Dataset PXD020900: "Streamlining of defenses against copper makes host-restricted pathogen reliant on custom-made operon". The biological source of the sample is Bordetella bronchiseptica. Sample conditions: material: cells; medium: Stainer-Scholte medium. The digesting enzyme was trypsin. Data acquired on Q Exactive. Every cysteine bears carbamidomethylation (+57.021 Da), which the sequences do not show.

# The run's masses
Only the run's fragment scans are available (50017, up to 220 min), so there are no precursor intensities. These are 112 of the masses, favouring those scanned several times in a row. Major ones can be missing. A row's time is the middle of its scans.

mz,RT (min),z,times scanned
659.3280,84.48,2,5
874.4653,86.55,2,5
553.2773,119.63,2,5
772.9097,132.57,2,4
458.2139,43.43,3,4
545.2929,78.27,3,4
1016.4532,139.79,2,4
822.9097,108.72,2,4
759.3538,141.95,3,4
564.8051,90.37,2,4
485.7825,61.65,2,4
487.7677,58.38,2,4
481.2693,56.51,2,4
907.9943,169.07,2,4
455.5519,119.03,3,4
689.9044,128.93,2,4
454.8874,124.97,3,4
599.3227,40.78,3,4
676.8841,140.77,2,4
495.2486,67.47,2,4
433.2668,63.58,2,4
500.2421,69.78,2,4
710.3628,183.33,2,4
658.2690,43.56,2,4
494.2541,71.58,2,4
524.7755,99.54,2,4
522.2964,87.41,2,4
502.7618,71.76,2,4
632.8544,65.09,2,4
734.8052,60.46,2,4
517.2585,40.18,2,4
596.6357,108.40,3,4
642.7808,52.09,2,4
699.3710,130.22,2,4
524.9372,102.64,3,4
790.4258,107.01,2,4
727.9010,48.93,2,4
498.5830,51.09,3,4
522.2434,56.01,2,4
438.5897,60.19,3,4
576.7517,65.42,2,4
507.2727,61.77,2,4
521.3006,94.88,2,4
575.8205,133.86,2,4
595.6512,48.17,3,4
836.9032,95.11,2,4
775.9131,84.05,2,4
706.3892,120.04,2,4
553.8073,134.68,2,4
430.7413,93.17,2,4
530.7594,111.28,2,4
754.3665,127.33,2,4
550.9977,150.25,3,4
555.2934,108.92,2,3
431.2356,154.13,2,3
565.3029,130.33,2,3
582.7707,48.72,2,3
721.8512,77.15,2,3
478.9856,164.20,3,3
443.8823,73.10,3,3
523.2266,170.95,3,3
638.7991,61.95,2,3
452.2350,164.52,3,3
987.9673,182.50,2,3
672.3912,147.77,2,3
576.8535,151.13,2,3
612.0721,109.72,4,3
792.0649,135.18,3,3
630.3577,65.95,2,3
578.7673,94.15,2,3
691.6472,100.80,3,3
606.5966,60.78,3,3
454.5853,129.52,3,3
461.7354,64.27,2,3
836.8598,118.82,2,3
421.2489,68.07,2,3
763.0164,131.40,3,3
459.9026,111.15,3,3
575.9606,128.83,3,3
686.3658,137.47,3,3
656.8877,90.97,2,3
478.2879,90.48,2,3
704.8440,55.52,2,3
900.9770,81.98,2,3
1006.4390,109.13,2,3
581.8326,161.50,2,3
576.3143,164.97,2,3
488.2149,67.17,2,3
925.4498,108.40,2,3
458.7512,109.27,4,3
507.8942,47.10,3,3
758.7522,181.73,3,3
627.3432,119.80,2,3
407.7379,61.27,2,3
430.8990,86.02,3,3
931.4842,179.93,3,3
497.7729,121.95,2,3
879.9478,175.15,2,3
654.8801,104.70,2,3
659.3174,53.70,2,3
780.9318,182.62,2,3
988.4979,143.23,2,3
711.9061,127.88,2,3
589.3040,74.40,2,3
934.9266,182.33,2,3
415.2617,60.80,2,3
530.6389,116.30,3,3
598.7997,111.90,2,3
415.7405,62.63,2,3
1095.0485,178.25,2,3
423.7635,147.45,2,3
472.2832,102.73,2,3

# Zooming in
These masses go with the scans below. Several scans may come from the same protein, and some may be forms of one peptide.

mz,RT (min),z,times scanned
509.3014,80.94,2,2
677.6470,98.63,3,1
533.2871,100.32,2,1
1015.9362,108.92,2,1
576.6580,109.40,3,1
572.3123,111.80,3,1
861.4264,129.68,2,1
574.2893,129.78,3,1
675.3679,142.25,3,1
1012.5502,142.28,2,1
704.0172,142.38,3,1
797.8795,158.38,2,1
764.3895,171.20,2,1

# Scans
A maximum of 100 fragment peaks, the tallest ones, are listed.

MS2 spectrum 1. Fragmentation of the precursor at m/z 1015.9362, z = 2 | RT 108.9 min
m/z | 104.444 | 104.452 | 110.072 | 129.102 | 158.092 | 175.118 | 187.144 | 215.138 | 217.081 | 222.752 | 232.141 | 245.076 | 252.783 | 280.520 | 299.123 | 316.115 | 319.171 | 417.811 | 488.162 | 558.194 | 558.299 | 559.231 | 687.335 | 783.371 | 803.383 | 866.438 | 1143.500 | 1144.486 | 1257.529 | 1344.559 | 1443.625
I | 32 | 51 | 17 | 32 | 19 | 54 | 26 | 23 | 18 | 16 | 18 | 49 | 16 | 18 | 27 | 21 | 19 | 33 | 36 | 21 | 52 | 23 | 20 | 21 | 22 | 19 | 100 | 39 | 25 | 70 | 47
Fragment ions: 158.092 [y1-NH3], 175.118 [y1], 217.081 [a2], 232.141 [y2], 245.076 [b2], 316.115 [b3], 319.171 [y3], 488.162 [b5], 558.299 [y6], 687.335 [y7], 1143.500 [y11], 1257.529 [y12], 1344.559 [y13], 1443.625 [y14]
Shortlist:
1) DEADGVVSNPEDDEPAASGR isolated at M+1: 99%

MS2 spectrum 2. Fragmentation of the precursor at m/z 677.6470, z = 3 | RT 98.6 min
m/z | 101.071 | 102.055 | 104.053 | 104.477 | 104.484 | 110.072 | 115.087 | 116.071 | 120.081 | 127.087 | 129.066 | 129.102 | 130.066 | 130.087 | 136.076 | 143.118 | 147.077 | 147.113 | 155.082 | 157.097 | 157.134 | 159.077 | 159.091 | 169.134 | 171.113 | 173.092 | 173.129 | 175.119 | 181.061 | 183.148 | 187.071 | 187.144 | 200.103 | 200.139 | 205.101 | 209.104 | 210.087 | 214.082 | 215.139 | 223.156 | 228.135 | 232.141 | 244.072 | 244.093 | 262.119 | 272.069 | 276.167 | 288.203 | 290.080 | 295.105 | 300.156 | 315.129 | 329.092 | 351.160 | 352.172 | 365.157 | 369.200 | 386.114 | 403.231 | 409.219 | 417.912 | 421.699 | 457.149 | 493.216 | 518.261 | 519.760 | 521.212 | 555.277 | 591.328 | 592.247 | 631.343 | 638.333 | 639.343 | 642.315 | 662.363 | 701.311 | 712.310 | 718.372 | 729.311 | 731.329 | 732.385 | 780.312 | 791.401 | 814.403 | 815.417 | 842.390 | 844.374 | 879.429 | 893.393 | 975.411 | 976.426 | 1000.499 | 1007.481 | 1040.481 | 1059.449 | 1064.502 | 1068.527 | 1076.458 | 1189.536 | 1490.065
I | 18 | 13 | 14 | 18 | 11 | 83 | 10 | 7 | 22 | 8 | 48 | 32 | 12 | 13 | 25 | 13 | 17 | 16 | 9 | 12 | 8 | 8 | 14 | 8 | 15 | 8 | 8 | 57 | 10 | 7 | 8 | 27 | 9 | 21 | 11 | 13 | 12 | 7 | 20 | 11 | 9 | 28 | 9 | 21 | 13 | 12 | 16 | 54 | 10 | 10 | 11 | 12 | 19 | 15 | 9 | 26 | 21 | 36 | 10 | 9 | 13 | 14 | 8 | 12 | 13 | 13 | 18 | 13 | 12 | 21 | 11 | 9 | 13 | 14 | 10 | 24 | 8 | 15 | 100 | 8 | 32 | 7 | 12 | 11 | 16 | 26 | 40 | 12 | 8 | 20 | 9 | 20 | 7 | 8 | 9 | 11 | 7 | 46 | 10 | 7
Fragment ions: 101.071 [immonium Q], 104.053 [immonium M], 110.072 [immonium H], 159.091 [immonium W], 175.119 [y1], 232.141 [y2], 352.172 [y3-NH3], 365.157 [b7++], 369.200 [y3], 421.699 [b8++], 493.216 [a5], 519.760 [b10-H2O++], 521.212 [b5], 555.277 [y4], 592.247 [b6], 642.315 [y5], 701.311 [a7], 712.310 [y6-NH3], 729.311 [b7], 842.390 [b8], 844.374 [y7], 975.411 [y8], 1076.458 [y9], 1189.536 [y10]
Shortlist:
1) [-17.0265]-QGNTHAHIITMDSSWHGR: 99%

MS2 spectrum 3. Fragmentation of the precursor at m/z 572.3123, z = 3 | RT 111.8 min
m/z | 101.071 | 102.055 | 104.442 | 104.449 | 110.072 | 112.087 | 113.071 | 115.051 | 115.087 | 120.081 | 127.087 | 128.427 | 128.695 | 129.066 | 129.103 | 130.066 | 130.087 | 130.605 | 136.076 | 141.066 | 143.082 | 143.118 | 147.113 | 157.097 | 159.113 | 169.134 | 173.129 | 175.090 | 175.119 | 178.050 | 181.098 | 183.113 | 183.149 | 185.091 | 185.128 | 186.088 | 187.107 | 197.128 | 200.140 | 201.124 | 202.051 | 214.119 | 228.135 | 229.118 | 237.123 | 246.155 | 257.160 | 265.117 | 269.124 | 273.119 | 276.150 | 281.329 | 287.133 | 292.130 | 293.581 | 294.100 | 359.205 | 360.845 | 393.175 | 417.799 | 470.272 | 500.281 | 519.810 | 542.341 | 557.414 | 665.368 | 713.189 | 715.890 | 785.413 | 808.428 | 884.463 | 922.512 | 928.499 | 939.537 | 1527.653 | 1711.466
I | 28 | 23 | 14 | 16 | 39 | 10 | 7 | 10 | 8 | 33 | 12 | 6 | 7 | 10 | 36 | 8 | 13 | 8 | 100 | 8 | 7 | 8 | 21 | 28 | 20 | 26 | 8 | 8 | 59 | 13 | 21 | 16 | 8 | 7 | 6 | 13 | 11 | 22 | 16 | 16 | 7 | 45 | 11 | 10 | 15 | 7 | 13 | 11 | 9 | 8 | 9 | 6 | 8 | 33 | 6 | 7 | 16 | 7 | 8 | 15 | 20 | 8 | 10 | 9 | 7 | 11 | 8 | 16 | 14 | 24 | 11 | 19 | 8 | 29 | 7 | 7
Fragment ions: none
Shortlist: none found

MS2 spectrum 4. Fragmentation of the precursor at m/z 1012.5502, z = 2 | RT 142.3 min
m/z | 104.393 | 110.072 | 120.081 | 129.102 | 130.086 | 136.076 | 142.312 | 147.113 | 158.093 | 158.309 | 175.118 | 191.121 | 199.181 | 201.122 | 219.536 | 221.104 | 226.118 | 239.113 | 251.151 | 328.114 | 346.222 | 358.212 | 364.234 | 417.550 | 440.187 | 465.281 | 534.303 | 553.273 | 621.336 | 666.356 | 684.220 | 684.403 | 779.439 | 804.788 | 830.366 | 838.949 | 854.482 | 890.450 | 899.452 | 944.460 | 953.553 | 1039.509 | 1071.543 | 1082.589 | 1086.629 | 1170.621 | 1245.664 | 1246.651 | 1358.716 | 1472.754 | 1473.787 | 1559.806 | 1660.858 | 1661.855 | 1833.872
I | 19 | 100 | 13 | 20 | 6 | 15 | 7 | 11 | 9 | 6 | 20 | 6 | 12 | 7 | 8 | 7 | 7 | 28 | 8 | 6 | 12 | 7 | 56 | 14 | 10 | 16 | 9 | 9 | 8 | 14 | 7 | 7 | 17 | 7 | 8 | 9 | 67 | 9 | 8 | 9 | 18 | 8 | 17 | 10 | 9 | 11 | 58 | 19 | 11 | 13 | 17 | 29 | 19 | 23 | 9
Fragment ions: 110.072 [immonium H], 136.076 [immonium Y], 158.093 [y1-NH3], 175.118 [y1], 199.181 [a2], 221.104 [int. HT-H2O], 226.118 [int. PQ], 239.113 [int. HT], 251.151 [int. IH], 346.222 [b3-H2O], 364.234 [b3], 440.187 [int. HTSN], 465.281 [b4], 534.303 [b5-H2O], 666.356 [b6], 779.439 [b7], 854.482 [y8], 890.450 [y16-H2O++], 899.452 [y16++], 953.553 [y9], 1071.543 [b9], 1082.589 [y10], 1170.621 [b10], 1245.664 [y11], 1559.806 [y14], 1660.858 [y15], 1661.855 [y15 isotope]
Shortlist:
1) LIHTSNIYEVPQQAALAR: 99%

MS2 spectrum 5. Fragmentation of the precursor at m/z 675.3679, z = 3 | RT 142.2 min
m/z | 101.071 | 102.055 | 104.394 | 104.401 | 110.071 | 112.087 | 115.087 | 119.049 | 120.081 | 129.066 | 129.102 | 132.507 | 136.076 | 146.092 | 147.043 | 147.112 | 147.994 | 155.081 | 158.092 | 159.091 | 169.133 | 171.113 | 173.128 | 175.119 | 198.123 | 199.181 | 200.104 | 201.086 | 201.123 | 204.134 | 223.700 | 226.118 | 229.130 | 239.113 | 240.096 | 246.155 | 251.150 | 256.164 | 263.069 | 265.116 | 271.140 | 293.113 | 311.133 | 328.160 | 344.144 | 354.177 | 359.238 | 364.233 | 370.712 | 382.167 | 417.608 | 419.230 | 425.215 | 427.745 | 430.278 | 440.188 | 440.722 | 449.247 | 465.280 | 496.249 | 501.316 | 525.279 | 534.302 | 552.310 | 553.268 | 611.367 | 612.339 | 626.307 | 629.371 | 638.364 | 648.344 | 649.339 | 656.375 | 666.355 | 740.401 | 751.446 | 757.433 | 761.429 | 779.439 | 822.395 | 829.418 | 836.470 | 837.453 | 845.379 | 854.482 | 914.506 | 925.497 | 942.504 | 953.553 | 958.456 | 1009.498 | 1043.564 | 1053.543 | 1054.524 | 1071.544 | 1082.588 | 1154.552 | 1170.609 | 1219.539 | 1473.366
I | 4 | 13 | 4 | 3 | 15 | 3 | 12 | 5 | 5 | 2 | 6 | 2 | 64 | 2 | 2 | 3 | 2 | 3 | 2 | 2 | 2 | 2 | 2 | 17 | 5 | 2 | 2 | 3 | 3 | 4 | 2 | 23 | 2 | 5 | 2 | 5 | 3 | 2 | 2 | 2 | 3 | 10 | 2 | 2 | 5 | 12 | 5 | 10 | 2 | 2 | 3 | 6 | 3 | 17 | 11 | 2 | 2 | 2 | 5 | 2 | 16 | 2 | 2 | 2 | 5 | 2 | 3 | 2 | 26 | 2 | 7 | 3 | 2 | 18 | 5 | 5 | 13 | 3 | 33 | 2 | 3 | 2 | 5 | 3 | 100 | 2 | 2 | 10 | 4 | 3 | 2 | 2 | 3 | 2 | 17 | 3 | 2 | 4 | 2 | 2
The same neutral mass as scan 4, at another charge and at about the same time. Shared peaks include scan 4's b6, b7, b9, b10, y1, y8, y9 and y10.
Fragment ions: 101.071 [immonium Q], 102.055 [immonium E], 110.071 [immonium H], 112.087 [immonium R-NH3], 136.076 [immonium Y], 158.092 [y1-NH3], 175.119 [y1], 198.123 [int. PQ-CO], 199.181 [a2], 200.104 [int. QA], 226.118 [int. PQ], 229.130 [y2-NH3], 239.113 [int. HT], 246.155 [y2], 251.150 [int. IH], 256.164 [int. AAL], 265.116 [int. YE-CO], 271.140 [int. QAA], 293.113 [int. YE], 328.160 [int. QQA], 354.177 [int. PQQ], 359.238 [y3], 364.233 [b3], 419.230 [y8-NH3++], 425.215 [int. PQQA], 427.745 [y8++], 430.278 [y4], 440.188 [int. HTSN], 465.280 [b4], 496.249 [int. PQQAA], 501.316 [y5], 534.302 [b5-H2O], 552.310 [b5], 612.339 [y6-NH3], 629.371 [y6], 638.364 [a6], 648.344 [b6-H2O], 666.355 [b6], 740.401 [y7-NH3], 751.446 [a7], 757.433 [y7], 761.429 [b7-H2O], 779.439 [b7], 837.453 [y8-NH3], 854.482 [y8], 914.506 [a8], 925.497 [b17++], 942.504 [b8], 953.553 [y9], 1053.543 [b9-H2O], 1054.524 [b9-NH3], 1071.544 [b9], 1082.588 [y10], 1170.609 [b10]
Shortlist:
1) LIHTSNIYEVPQQAALAR: 99%

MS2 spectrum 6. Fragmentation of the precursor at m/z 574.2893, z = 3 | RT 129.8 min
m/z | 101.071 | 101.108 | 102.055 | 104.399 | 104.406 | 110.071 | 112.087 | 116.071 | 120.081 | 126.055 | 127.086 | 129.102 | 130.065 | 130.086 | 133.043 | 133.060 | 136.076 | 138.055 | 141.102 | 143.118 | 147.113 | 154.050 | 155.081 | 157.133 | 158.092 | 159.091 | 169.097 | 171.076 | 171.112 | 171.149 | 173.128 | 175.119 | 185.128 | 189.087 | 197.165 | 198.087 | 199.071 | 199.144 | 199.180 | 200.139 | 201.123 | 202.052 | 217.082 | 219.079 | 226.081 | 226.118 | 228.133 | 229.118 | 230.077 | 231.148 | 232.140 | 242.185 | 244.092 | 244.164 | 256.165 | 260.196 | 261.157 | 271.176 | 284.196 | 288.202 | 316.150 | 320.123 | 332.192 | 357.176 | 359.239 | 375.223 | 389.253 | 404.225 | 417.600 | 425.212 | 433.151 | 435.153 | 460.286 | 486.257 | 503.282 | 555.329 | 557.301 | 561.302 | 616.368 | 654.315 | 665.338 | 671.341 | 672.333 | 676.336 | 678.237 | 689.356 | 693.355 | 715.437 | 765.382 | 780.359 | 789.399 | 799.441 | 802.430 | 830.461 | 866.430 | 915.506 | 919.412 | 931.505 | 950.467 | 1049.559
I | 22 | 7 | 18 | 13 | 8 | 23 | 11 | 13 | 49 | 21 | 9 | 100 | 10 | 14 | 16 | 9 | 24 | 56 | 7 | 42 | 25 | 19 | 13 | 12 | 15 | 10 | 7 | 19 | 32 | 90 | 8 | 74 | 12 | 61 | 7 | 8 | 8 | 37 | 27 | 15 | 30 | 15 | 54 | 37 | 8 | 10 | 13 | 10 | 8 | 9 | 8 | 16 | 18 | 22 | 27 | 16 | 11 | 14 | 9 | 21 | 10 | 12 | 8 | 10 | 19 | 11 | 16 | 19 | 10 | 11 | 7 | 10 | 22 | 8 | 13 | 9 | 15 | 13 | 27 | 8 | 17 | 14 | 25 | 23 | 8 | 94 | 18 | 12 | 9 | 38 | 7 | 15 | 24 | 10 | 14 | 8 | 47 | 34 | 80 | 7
Fragment ions: 101.071 [immonium Q], 101.108 [a1], 112.087 [immonium R-NH3], 120.081 [immonium F], 158.092 [y1-NH3], 175.119 [y1], 242.185 [b2], 271.176 [y2-NH3], 288.202 [y2], 320.123 [int. FGD], 357.176 [int. QDI], 359.239 [y3], 389.253 [b3], 435.153 [int. FGDD], 460.286 [y4], 557.301 [y5-NH3], 561.302 [b5], 671.341 [y6-H2O], 672.333 [y6-NH3], 689.356 [y6], 919.412 [b8]
Shortlist:
1) KLFGDDQDIDNTALR: 99%

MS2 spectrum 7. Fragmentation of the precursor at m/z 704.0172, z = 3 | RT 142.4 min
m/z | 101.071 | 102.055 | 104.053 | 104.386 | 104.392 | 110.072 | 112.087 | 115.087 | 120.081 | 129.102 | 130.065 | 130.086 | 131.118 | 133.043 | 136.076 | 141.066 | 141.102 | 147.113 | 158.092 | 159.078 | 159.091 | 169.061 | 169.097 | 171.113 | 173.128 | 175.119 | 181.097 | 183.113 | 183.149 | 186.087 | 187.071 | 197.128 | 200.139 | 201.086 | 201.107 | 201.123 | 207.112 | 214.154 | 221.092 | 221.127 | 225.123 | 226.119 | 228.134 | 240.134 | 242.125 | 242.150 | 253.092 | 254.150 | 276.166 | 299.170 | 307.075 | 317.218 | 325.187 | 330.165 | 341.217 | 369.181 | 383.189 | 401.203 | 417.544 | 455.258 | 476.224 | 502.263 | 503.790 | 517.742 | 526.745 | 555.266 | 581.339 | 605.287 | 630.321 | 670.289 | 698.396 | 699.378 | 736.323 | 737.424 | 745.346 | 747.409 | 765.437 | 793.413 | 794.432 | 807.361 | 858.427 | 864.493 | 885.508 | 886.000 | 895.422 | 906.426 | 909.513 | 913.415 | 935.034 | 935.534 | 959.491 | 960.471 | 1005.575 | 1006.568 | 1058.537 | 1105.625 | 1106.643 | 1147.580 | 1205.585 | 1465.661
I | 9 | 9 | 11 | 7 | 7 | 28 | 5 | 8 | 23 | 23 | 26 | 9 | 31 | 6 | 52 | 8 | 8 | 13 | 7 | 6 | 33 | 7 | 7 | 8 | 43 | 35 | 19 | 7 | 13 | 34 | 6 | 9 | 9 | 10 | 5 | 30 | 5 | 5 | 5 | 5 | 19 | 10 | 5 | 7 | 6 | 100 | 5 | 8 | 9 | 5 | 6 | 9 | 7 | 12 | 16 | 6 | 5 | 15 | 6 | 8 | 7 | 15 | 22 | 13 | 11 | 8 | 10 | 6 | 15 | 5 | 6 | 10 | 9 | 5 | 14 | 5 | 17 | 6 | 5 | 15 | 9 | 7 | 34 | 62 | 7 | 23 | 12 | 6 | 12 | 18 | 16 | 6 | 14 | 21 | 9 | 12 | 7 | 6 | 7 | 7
Fragment ions: 101.071 [immonium Q], 102.055 [immonium E], 110.072 [immonium H], 112.087 [immonium R-NH3], 158.092 [y1-NH3], 159.091 [immonium W], 175.119 [y1], 253.092 [b2], 276.166 [y2], 383.189 [b7++], 476.224 [b8++], 502.263 [y4], 517.742 [b9-H2O++], 526.745 [b9++], 630.321 [y5], 745.346 [y6], 858.427 [y7], 959.491 [y8], 1058.537 [y9]
Shortlist:
1) HDRDGAIWTVTLDQPETR: 99%
Likely co-fragmented peptide: YCPAGVYEFIKDDHGADR, charge 3, m/z 704.98; its peaks: 555.266 [y5], 670.289 [y6], 913.415 [y8], 1465.661 [y12]

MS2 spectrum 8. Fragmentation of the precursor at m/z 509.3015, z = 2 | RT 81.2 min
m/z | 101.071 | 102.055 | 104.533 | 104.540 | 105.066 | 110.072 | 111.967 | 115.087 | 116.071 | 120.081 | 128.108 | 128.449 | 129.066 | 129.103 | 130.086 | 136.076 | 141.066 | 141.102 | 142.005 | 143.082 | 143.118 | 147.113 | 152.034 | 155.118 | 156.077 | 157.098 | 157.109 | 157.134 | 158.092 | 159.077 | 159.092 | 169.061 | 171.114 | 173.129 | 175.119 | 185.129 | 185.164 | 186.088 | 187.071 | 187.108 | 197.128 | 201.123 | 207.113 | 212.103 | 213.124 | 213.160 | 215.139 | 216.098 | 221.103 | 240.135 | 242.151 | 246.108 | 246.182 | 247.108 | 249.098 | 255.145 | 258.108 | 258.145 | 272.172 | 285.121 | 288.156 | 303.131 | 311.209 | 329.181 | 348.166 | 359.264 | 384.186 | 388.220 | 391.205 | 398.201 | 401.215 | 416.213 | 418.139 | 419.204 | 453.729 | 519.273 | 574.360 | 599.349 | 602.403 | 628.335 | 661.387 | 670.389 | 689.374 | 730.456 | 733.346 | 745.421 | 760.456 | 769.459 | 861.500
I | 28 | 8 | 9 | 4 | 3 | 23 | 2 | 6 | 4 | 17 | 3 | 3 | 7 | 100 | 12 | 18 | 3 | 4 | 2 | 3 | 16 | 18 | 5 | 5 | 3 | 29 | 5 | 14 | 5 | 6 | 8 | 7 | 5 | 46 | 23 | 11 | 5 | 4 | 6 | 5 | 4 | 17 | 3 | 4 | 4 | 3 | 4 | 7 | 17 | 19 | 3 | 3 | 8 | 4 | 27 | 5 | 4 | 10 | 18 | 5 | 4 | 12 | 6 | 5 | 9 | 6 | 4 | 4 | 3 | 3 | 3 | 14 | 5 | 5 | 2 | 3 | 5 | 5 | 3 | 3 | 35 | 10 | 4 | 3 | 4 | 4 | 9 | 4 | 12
Fragment ions: 101.071 [immonium Q], 129.103 [a2], 130.086 [y1-NH3], 147.113 [y1], 157.098 [b2], 240.135 [b3-H2O], 246.182 [y2], 258.145 [b3], 285.121 [int. SSQ-H2O], 288.156 [int. TVS], 303.131 [int. SSQ], 329.181 [int. SQI], 359.264 [y3], 416.213 [int. SSQI], 574.360 [y5], 661.387 [y6], 760.456 [y7], 861.500 [y8]
Shortlist:
1) GVTVSSQIVK: 99%

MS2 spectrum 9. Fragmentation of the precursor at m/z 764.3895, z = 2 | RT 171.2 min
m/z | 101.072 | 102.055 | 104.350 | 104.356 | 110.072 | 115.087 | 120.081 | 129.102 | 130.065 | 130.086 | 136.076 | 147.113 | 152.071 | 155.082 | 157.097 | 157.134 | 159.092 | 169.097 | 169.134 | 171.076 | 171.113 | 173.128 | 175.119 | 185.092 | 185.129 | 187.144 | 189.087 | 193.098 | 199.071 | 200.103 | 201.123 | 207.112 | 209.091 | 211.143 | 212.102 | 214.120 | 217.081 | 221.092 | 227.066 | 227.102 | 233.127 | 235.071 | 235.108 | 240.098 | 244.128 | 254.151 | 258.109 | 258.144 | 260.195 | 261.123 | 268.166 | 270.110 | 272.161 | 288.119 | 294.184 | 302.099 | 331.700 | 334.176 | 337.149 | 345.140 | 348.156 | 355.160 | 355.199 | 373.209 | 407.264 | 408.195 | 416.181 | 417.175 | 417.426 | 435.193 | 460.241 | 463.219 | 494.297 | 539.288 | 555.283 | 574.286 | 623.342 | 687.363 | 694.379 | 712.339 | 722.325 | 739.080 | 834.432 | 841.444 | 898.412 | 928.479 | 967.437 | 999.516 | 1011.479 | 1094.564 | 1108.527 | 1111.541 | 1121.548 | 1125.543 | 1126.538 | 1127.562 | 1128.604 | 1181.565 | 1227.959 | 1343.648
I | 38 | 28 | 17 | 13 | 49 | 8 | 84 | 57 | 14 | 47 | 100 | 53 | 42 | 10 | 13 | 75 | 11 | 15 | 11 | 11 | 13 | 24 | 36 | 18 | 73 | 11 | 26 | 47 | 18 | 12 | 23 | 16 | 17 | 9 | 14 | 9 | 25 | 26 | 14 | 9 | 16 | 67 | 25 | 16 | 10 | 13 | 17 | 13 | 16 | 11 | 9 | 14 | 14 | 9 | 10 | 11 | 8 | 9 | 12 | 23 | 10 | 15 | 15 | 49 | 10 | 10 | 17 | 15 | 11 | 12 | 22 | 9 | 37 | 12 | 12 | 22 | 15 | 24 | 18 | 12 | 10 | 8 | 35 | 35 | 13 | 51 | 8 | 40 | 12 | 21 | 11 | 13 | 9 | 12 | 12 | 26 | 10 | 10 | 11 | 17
Fragment ions: 101.072 [immonium Q], 102.055 [immonium E], 120.081 [immonium F], 129.102 [y1-H2O], 130.086 [y1-NH3], 147.113 [y1], 157.134 [a2], 185.129 [b2], 254.151 [b3-H2O], 260.195 [y2], 270.110 [int. ASE-H2O], 272.161 [b3], 288.119 [int. ASE], 345.140 [int. SEQ], 348.156 [int. FAE], 407.264 [y3], 416.181 [int. ASEQ], 494.297 [y4], 555.283 [y10-H2O++], 623.342 [y5], 694.379 [y6], 841.444 [y7], 928.479 [y8], 999.516 [y9], 1343.648 [y12]
Shortlist:
1) IASEQASFAESFIK: 99%

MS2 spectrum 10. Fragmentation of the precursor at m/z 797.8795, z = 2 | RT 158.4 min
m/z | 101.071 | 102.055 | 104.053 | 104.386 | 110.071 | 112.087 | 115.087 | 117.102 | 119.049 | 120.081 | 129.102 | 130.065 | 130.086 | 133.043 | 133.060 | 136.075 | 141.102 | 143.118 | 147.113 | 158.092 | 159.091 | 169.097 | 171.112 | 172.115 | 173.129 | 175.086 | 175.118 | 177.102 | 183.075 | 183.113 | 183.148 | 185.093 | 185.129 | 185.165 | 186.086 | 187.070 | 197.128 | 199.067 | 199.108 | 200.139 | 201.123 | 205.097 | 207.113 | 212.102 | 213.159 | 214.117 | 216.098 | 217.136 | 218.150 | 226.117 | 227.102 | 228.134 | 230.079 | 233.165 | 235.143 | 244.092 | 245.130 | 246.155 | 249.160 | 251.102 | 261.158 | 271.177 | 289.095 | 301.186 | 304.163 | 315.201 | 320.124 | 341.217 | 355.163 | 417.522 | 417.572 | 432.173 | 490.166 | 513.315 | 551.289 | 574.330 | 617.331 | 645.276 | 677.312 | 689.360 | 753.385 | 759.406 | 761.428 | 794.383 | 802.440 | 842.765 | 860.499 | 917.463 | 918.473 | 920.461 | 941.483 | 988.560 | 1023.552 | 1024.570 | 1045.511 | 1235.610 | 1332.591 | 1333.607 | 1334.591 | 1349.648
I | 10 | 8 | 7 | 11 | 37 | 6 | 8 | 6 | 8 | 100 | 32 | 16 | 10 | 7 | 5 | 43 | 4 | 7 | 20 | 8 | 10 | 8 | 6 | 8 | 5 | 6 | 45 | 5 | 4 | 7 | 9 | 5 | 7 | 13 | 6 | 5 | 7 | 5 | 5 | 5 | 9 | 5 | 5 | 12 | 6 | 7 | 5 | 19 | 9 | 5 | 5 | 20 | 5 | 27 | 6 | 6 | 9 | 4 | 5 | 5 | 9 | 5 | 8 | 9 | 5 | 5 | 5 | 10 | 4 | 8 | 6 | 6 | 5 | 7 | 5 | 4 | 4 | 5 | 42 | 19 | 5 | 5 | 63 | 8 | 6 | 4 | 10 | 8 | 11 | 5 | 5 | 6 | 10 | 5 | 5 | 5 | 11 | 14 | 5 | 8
Fragment ions: 101.071 [immonium Q], 112.087 [immonium R-NH3], 120.081 [immonium F], 158.092 [y1-NH3], 175.118 [y1], 233.165 [a2], 261.158 [b2], 271.177 [y2-NH3], 320.124 [int. FGD], 574.330 [y5], 689.360 [y6], 802.440 [y7], 917.463 [y8], 918.473 [y8 isotope], 1045.511 [y9], 1332.591 [y12]
Shortlist:
1) LFGDDQDIDNTALR isolated at M+2: 85%

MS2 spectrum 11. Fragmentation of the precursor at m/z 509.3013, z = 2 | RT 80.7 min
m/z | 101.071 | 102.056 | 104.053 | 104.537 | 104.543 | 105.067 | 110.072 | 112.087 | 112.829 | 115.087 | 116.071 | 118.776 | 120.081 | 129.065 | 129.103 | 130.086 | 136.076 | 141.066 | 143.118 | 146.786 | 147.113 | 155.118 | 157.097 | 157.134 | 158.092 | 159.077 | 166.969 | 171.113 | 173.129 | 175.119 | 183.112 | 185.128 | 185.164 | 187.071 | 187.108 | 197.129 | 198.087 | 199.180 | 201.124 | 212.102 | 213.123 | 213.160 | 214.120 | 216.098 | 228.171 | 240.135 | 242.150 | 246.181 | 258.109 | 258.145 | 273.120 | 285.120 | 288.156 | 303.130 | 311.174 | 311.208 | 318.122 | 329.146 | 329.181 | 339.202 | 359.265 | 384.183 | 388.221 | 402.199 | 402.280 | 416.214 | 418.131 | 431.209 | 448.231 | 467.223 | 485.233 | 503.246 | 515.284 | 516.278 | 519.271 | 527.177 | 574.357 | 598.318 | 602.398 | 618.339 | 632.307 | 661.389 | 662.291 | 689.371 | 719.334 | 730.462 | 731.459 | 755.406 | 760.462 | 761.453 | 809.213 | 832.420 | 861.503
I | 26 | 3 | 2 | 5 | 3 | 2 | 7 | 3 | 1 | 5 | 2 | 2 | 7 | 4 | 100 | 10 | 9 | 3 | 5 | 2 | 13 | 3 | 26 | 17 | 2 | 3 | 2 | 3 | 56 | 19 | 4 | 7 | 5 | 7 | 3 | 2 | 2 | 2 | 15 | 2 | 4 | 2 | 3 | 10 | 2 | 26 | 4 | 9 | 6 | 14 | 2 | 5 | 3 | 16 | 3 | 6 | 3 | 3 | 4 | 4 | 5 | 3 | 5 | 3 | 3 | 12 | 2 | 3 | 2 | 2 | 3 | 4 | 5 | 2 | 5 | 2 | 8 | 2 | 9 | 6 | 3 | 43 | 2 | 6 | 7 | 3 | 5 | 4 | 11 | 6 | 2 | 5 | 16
Same precursor as scan 8. Recurring here: scan 8's b3, y1, y2, y3, y5, y6, y7 and y8.
Fragment ions: 101.071 [immonium Q], 129.103 [a2], 130.086 [y1-NH3], 147.113 [y1], 157.097 [b2], 173.129 [int. VT-CO], 183.112 [int. VT-H2O], 185.164 [int. IV-CO], 187.108 [int. VS], 198.087 [int. SQ-H2O], 201.124 [int. VT], 213.160 [int. IV], 216.098 [int. SQ], 228.171 [y2-H2O], 240.135 [b3-H2O], 242.150 [int. QI], 246.181 [y2], 258.145 [b3], 285.120 [int. SSQ-H2O], 288.156 [int. TVS], 303.130 [int. SSQ], 311.174 [int. SQI-H2O], 329.181 [int. SQI], 339.202 [b4-H2O], 359.265 [y3], 402.199 [int. VSSQ], 416.214 [int. SSQI], 574.357 [y5], 661.389 [y6], 760.462 [y7], 861.503 [y8]
Shortlist:
1) GVTVSSQIVK: 99%

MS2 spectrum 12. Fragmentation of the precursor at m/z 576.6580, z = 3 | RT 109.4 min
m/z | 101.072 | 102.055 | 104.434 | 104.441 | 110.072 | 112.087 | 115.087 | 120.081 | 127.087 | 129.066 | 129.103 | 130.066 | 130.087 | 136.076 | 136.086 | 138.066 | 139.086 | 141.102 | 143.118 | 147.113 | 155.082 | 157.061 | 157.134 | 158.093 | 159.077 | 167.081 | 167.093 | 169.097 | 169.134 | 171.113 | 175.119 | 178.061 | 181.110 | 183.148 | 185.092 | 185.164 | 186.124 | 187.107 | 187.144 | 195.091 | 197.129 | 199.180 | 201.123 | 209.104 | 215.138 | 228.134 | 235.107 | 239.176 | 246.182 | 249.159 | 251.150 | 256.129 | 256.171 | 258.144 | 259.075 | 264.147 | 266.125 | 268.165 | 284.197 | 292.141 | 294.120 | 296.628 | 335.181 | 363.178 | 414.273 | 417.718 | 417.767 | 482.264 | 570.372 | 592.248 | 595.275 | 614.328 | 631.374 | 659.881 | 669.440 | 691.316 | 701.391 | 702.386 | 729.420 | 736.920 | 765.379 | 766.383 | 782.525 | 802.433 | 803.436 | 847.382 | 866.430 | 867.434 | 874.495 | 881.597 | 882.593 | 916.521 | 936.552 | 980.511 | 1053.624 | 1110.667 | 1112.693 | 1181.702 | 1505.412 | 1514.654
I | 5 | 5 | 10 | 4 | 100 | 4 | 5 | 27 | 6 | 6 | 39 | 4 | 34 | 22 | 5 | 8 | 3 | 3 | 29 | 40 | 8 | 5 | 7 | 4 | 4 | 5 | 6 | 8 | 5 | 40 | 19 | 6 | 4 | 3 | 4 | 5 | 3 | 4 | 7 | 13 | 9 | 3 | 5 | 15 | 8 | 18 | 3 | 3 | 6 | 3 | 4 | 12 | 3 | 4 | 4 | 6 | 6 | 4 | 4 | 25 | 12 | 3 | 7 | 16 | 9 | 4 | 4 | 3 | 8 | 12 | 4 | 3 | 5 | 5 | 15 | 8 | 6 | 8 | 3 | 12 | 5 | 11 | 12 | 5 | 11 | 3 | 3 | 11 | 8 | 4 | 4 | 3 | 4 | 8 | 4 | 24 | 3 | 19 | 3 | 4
Fragment ions: none
Shortlist: none found
Part of the spectrum fits: VALTGLTM[+15.9949]AEK, charge 2, m/z 575.31; its peaks: 147.113 [y1], 171.113 [b2], 284.197 [b3], 595.275 [y5], 765.379 [y7], 803.436 [b8], 866.430 [y8]

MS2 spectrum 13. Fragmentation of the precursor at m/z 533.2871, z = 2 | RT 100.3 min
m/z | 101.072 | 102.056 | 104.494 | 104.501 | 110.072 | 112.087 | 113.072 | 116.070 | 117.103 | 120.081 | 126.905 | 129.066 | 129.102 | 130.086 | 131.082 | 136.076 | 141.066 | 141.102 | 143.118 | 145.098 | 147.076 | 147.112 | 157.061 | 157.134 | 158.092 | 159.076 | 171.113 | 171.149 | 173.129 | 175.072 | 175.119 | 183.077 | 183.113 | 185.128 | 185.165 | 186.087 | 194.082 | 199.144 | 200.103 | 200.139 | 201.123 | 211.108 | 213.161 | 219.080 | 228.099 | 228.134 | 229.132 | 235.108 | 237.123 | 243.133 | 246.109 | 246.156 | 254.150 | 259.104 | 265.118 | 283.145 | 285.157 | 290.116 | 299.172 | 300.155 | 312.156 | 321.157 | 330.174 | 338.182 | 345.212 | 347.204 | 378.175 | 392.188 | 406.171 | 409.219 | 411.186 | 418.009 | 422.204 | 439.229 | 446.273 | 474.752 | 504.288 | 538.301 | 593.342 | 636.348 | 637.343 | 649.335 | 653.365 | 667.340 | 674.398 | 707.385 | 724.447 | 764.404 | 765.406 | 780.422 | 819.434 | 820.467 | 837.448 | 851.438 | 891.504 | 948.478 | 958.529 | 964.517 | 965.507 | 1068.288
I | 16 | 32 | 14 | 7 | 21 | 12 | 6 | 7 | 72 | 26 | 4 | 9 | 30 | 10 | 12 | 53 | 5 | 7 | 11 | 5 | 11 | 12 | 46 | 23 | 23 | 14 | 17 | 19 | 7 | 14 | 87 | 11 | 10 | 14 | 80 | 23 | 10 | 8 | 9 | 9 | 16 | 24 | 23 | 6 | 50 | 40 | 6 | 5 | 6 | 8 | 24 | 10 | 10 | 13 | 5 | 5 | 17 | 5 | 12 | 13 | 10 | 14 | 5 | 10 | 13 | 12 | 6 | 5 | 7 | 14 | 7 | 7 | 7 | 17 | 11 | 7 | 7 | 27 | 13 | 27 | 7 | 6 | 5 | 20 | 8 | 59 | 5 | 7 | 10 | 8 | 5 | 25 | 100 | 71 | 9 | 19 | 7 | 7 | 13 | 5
Fragment ions: 112.087 [immonium R-NH3], 136.076 [immonium Y], 147.076 [a2], 157.061 [b2-H2O], 158.092 [y1-NH3], 175.072 [b2], 175.119 [y1], 228.099 [b3-H2O], 229.132 [y2-NH3], 246.109 [b3], 246.156 [y2], 299.172 [int. LAN], 409.219 [y3], 636.348 [y5], 707.385 [y6], 820.467 [y7], 891.504 [y8]
Shortlist:
1) SSALANIYAR: 99%

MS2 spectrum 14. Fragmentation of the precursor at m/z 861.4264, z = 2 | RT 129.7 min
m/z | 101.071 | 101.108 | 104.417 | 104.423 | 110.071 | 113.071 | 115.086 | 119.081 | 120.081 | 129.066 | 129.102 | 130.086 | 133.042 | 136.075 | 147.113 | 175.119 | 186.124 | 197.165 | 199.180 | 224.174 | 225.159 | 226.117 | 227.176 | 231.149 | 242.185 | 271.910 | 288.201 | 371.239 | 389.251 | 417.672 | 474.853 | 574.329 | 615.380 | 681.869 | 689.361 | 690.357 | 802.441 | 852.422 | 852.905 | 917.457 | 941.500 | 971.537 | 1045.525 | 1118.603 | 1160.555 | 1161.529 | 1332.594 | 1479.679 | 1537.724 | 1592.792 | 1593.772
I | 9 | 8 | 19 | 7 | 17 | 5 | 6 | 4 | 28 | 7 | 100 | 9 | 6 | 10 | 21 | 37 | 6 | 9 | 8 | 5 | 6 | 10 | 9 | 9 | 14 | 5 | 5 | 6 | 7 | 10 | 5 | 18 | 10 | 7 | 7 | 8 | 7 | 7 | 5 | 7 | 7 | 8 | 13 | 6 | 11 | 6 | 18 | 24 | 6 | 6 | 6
Fragment ions: 101.071 [immonium Q], 101.108 [a1], 120.081 [immonium F], 175.119 [y1], 224.174 [b2-H2O], 225.159 [b2-NH3], 242.185 [b2], 288.201 [y2], 371.239 [b3-H2O], 389.251 [b3], 574.329 [y5], 689.361 [y6], 802.441 [y7], 852.422 [precursor-NH3++], 917.457 [y8], 1045.525 [y9], 1160.555 [y10], 1332.594 [y12], 1479.679 [y13]
Shortlist:
1) KLFGDDQDIDNTALR isolated at M+1: 99%

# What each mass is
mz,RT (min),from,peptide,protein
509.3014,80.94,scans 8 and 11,GVTVSSQIVK,scpB
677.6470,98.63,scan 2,[-17.0265]-QGNTHAHIITMDSSWHGR,argD1
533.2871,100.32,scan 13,SSALANIYAR,argD1
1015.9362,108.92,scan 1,DEADGVVSNPEDDEPAASGR isolated at M+1,scpB
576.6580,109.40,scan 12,unknown,-
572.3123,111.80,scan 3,unknown,-
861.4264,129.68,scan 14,KLFGDDQDIDNTALR isolated at M+1,scpB
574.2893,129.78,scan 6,KLFGDDQDIDNTALR,scpB
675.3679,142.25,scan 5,LIHTSNIYEVPQQAALAR,argD1
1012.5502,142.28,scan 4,LIHTSNIYEVPQQAALAR,argD1
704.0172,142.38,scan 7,HDRDGAIWTVTLDQPETR,Enoyl-CoA hydratase/isomerase family protein (A0ABR4R7G5)
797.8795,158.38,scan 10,LFGDDQDIDNTALR isolated at M+2,scpB
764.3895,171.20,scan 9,IASEQASFAESFIK,Enoyl-CoA hydratase/isomerase family protein (A0ABR4R7G5)

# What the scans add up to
- Scans 1, 6, 8, 10, 11 and 14: 4 peptides of Segregation and condensation protein B (scpB, A0ABR4R9G5). These scans cover residues 28-42, 116-125 and 339-358 of its 362 residues.
- Scans 2, 4, 5 and 13: 3 peptides of Acetylornithine aminotransferase 1 (argD1, Q7WKW5). These scans cover residues 2-11, 62-79 and 114-131 of its 393 residues.
- Scans 7 and 9: 2 peptides of Enoyl-CoA hydratase/isomerase family protein (L490_0500, A0ABR4R7G5). These scans cover residues 7-24 and 128-141 of its 269 residues.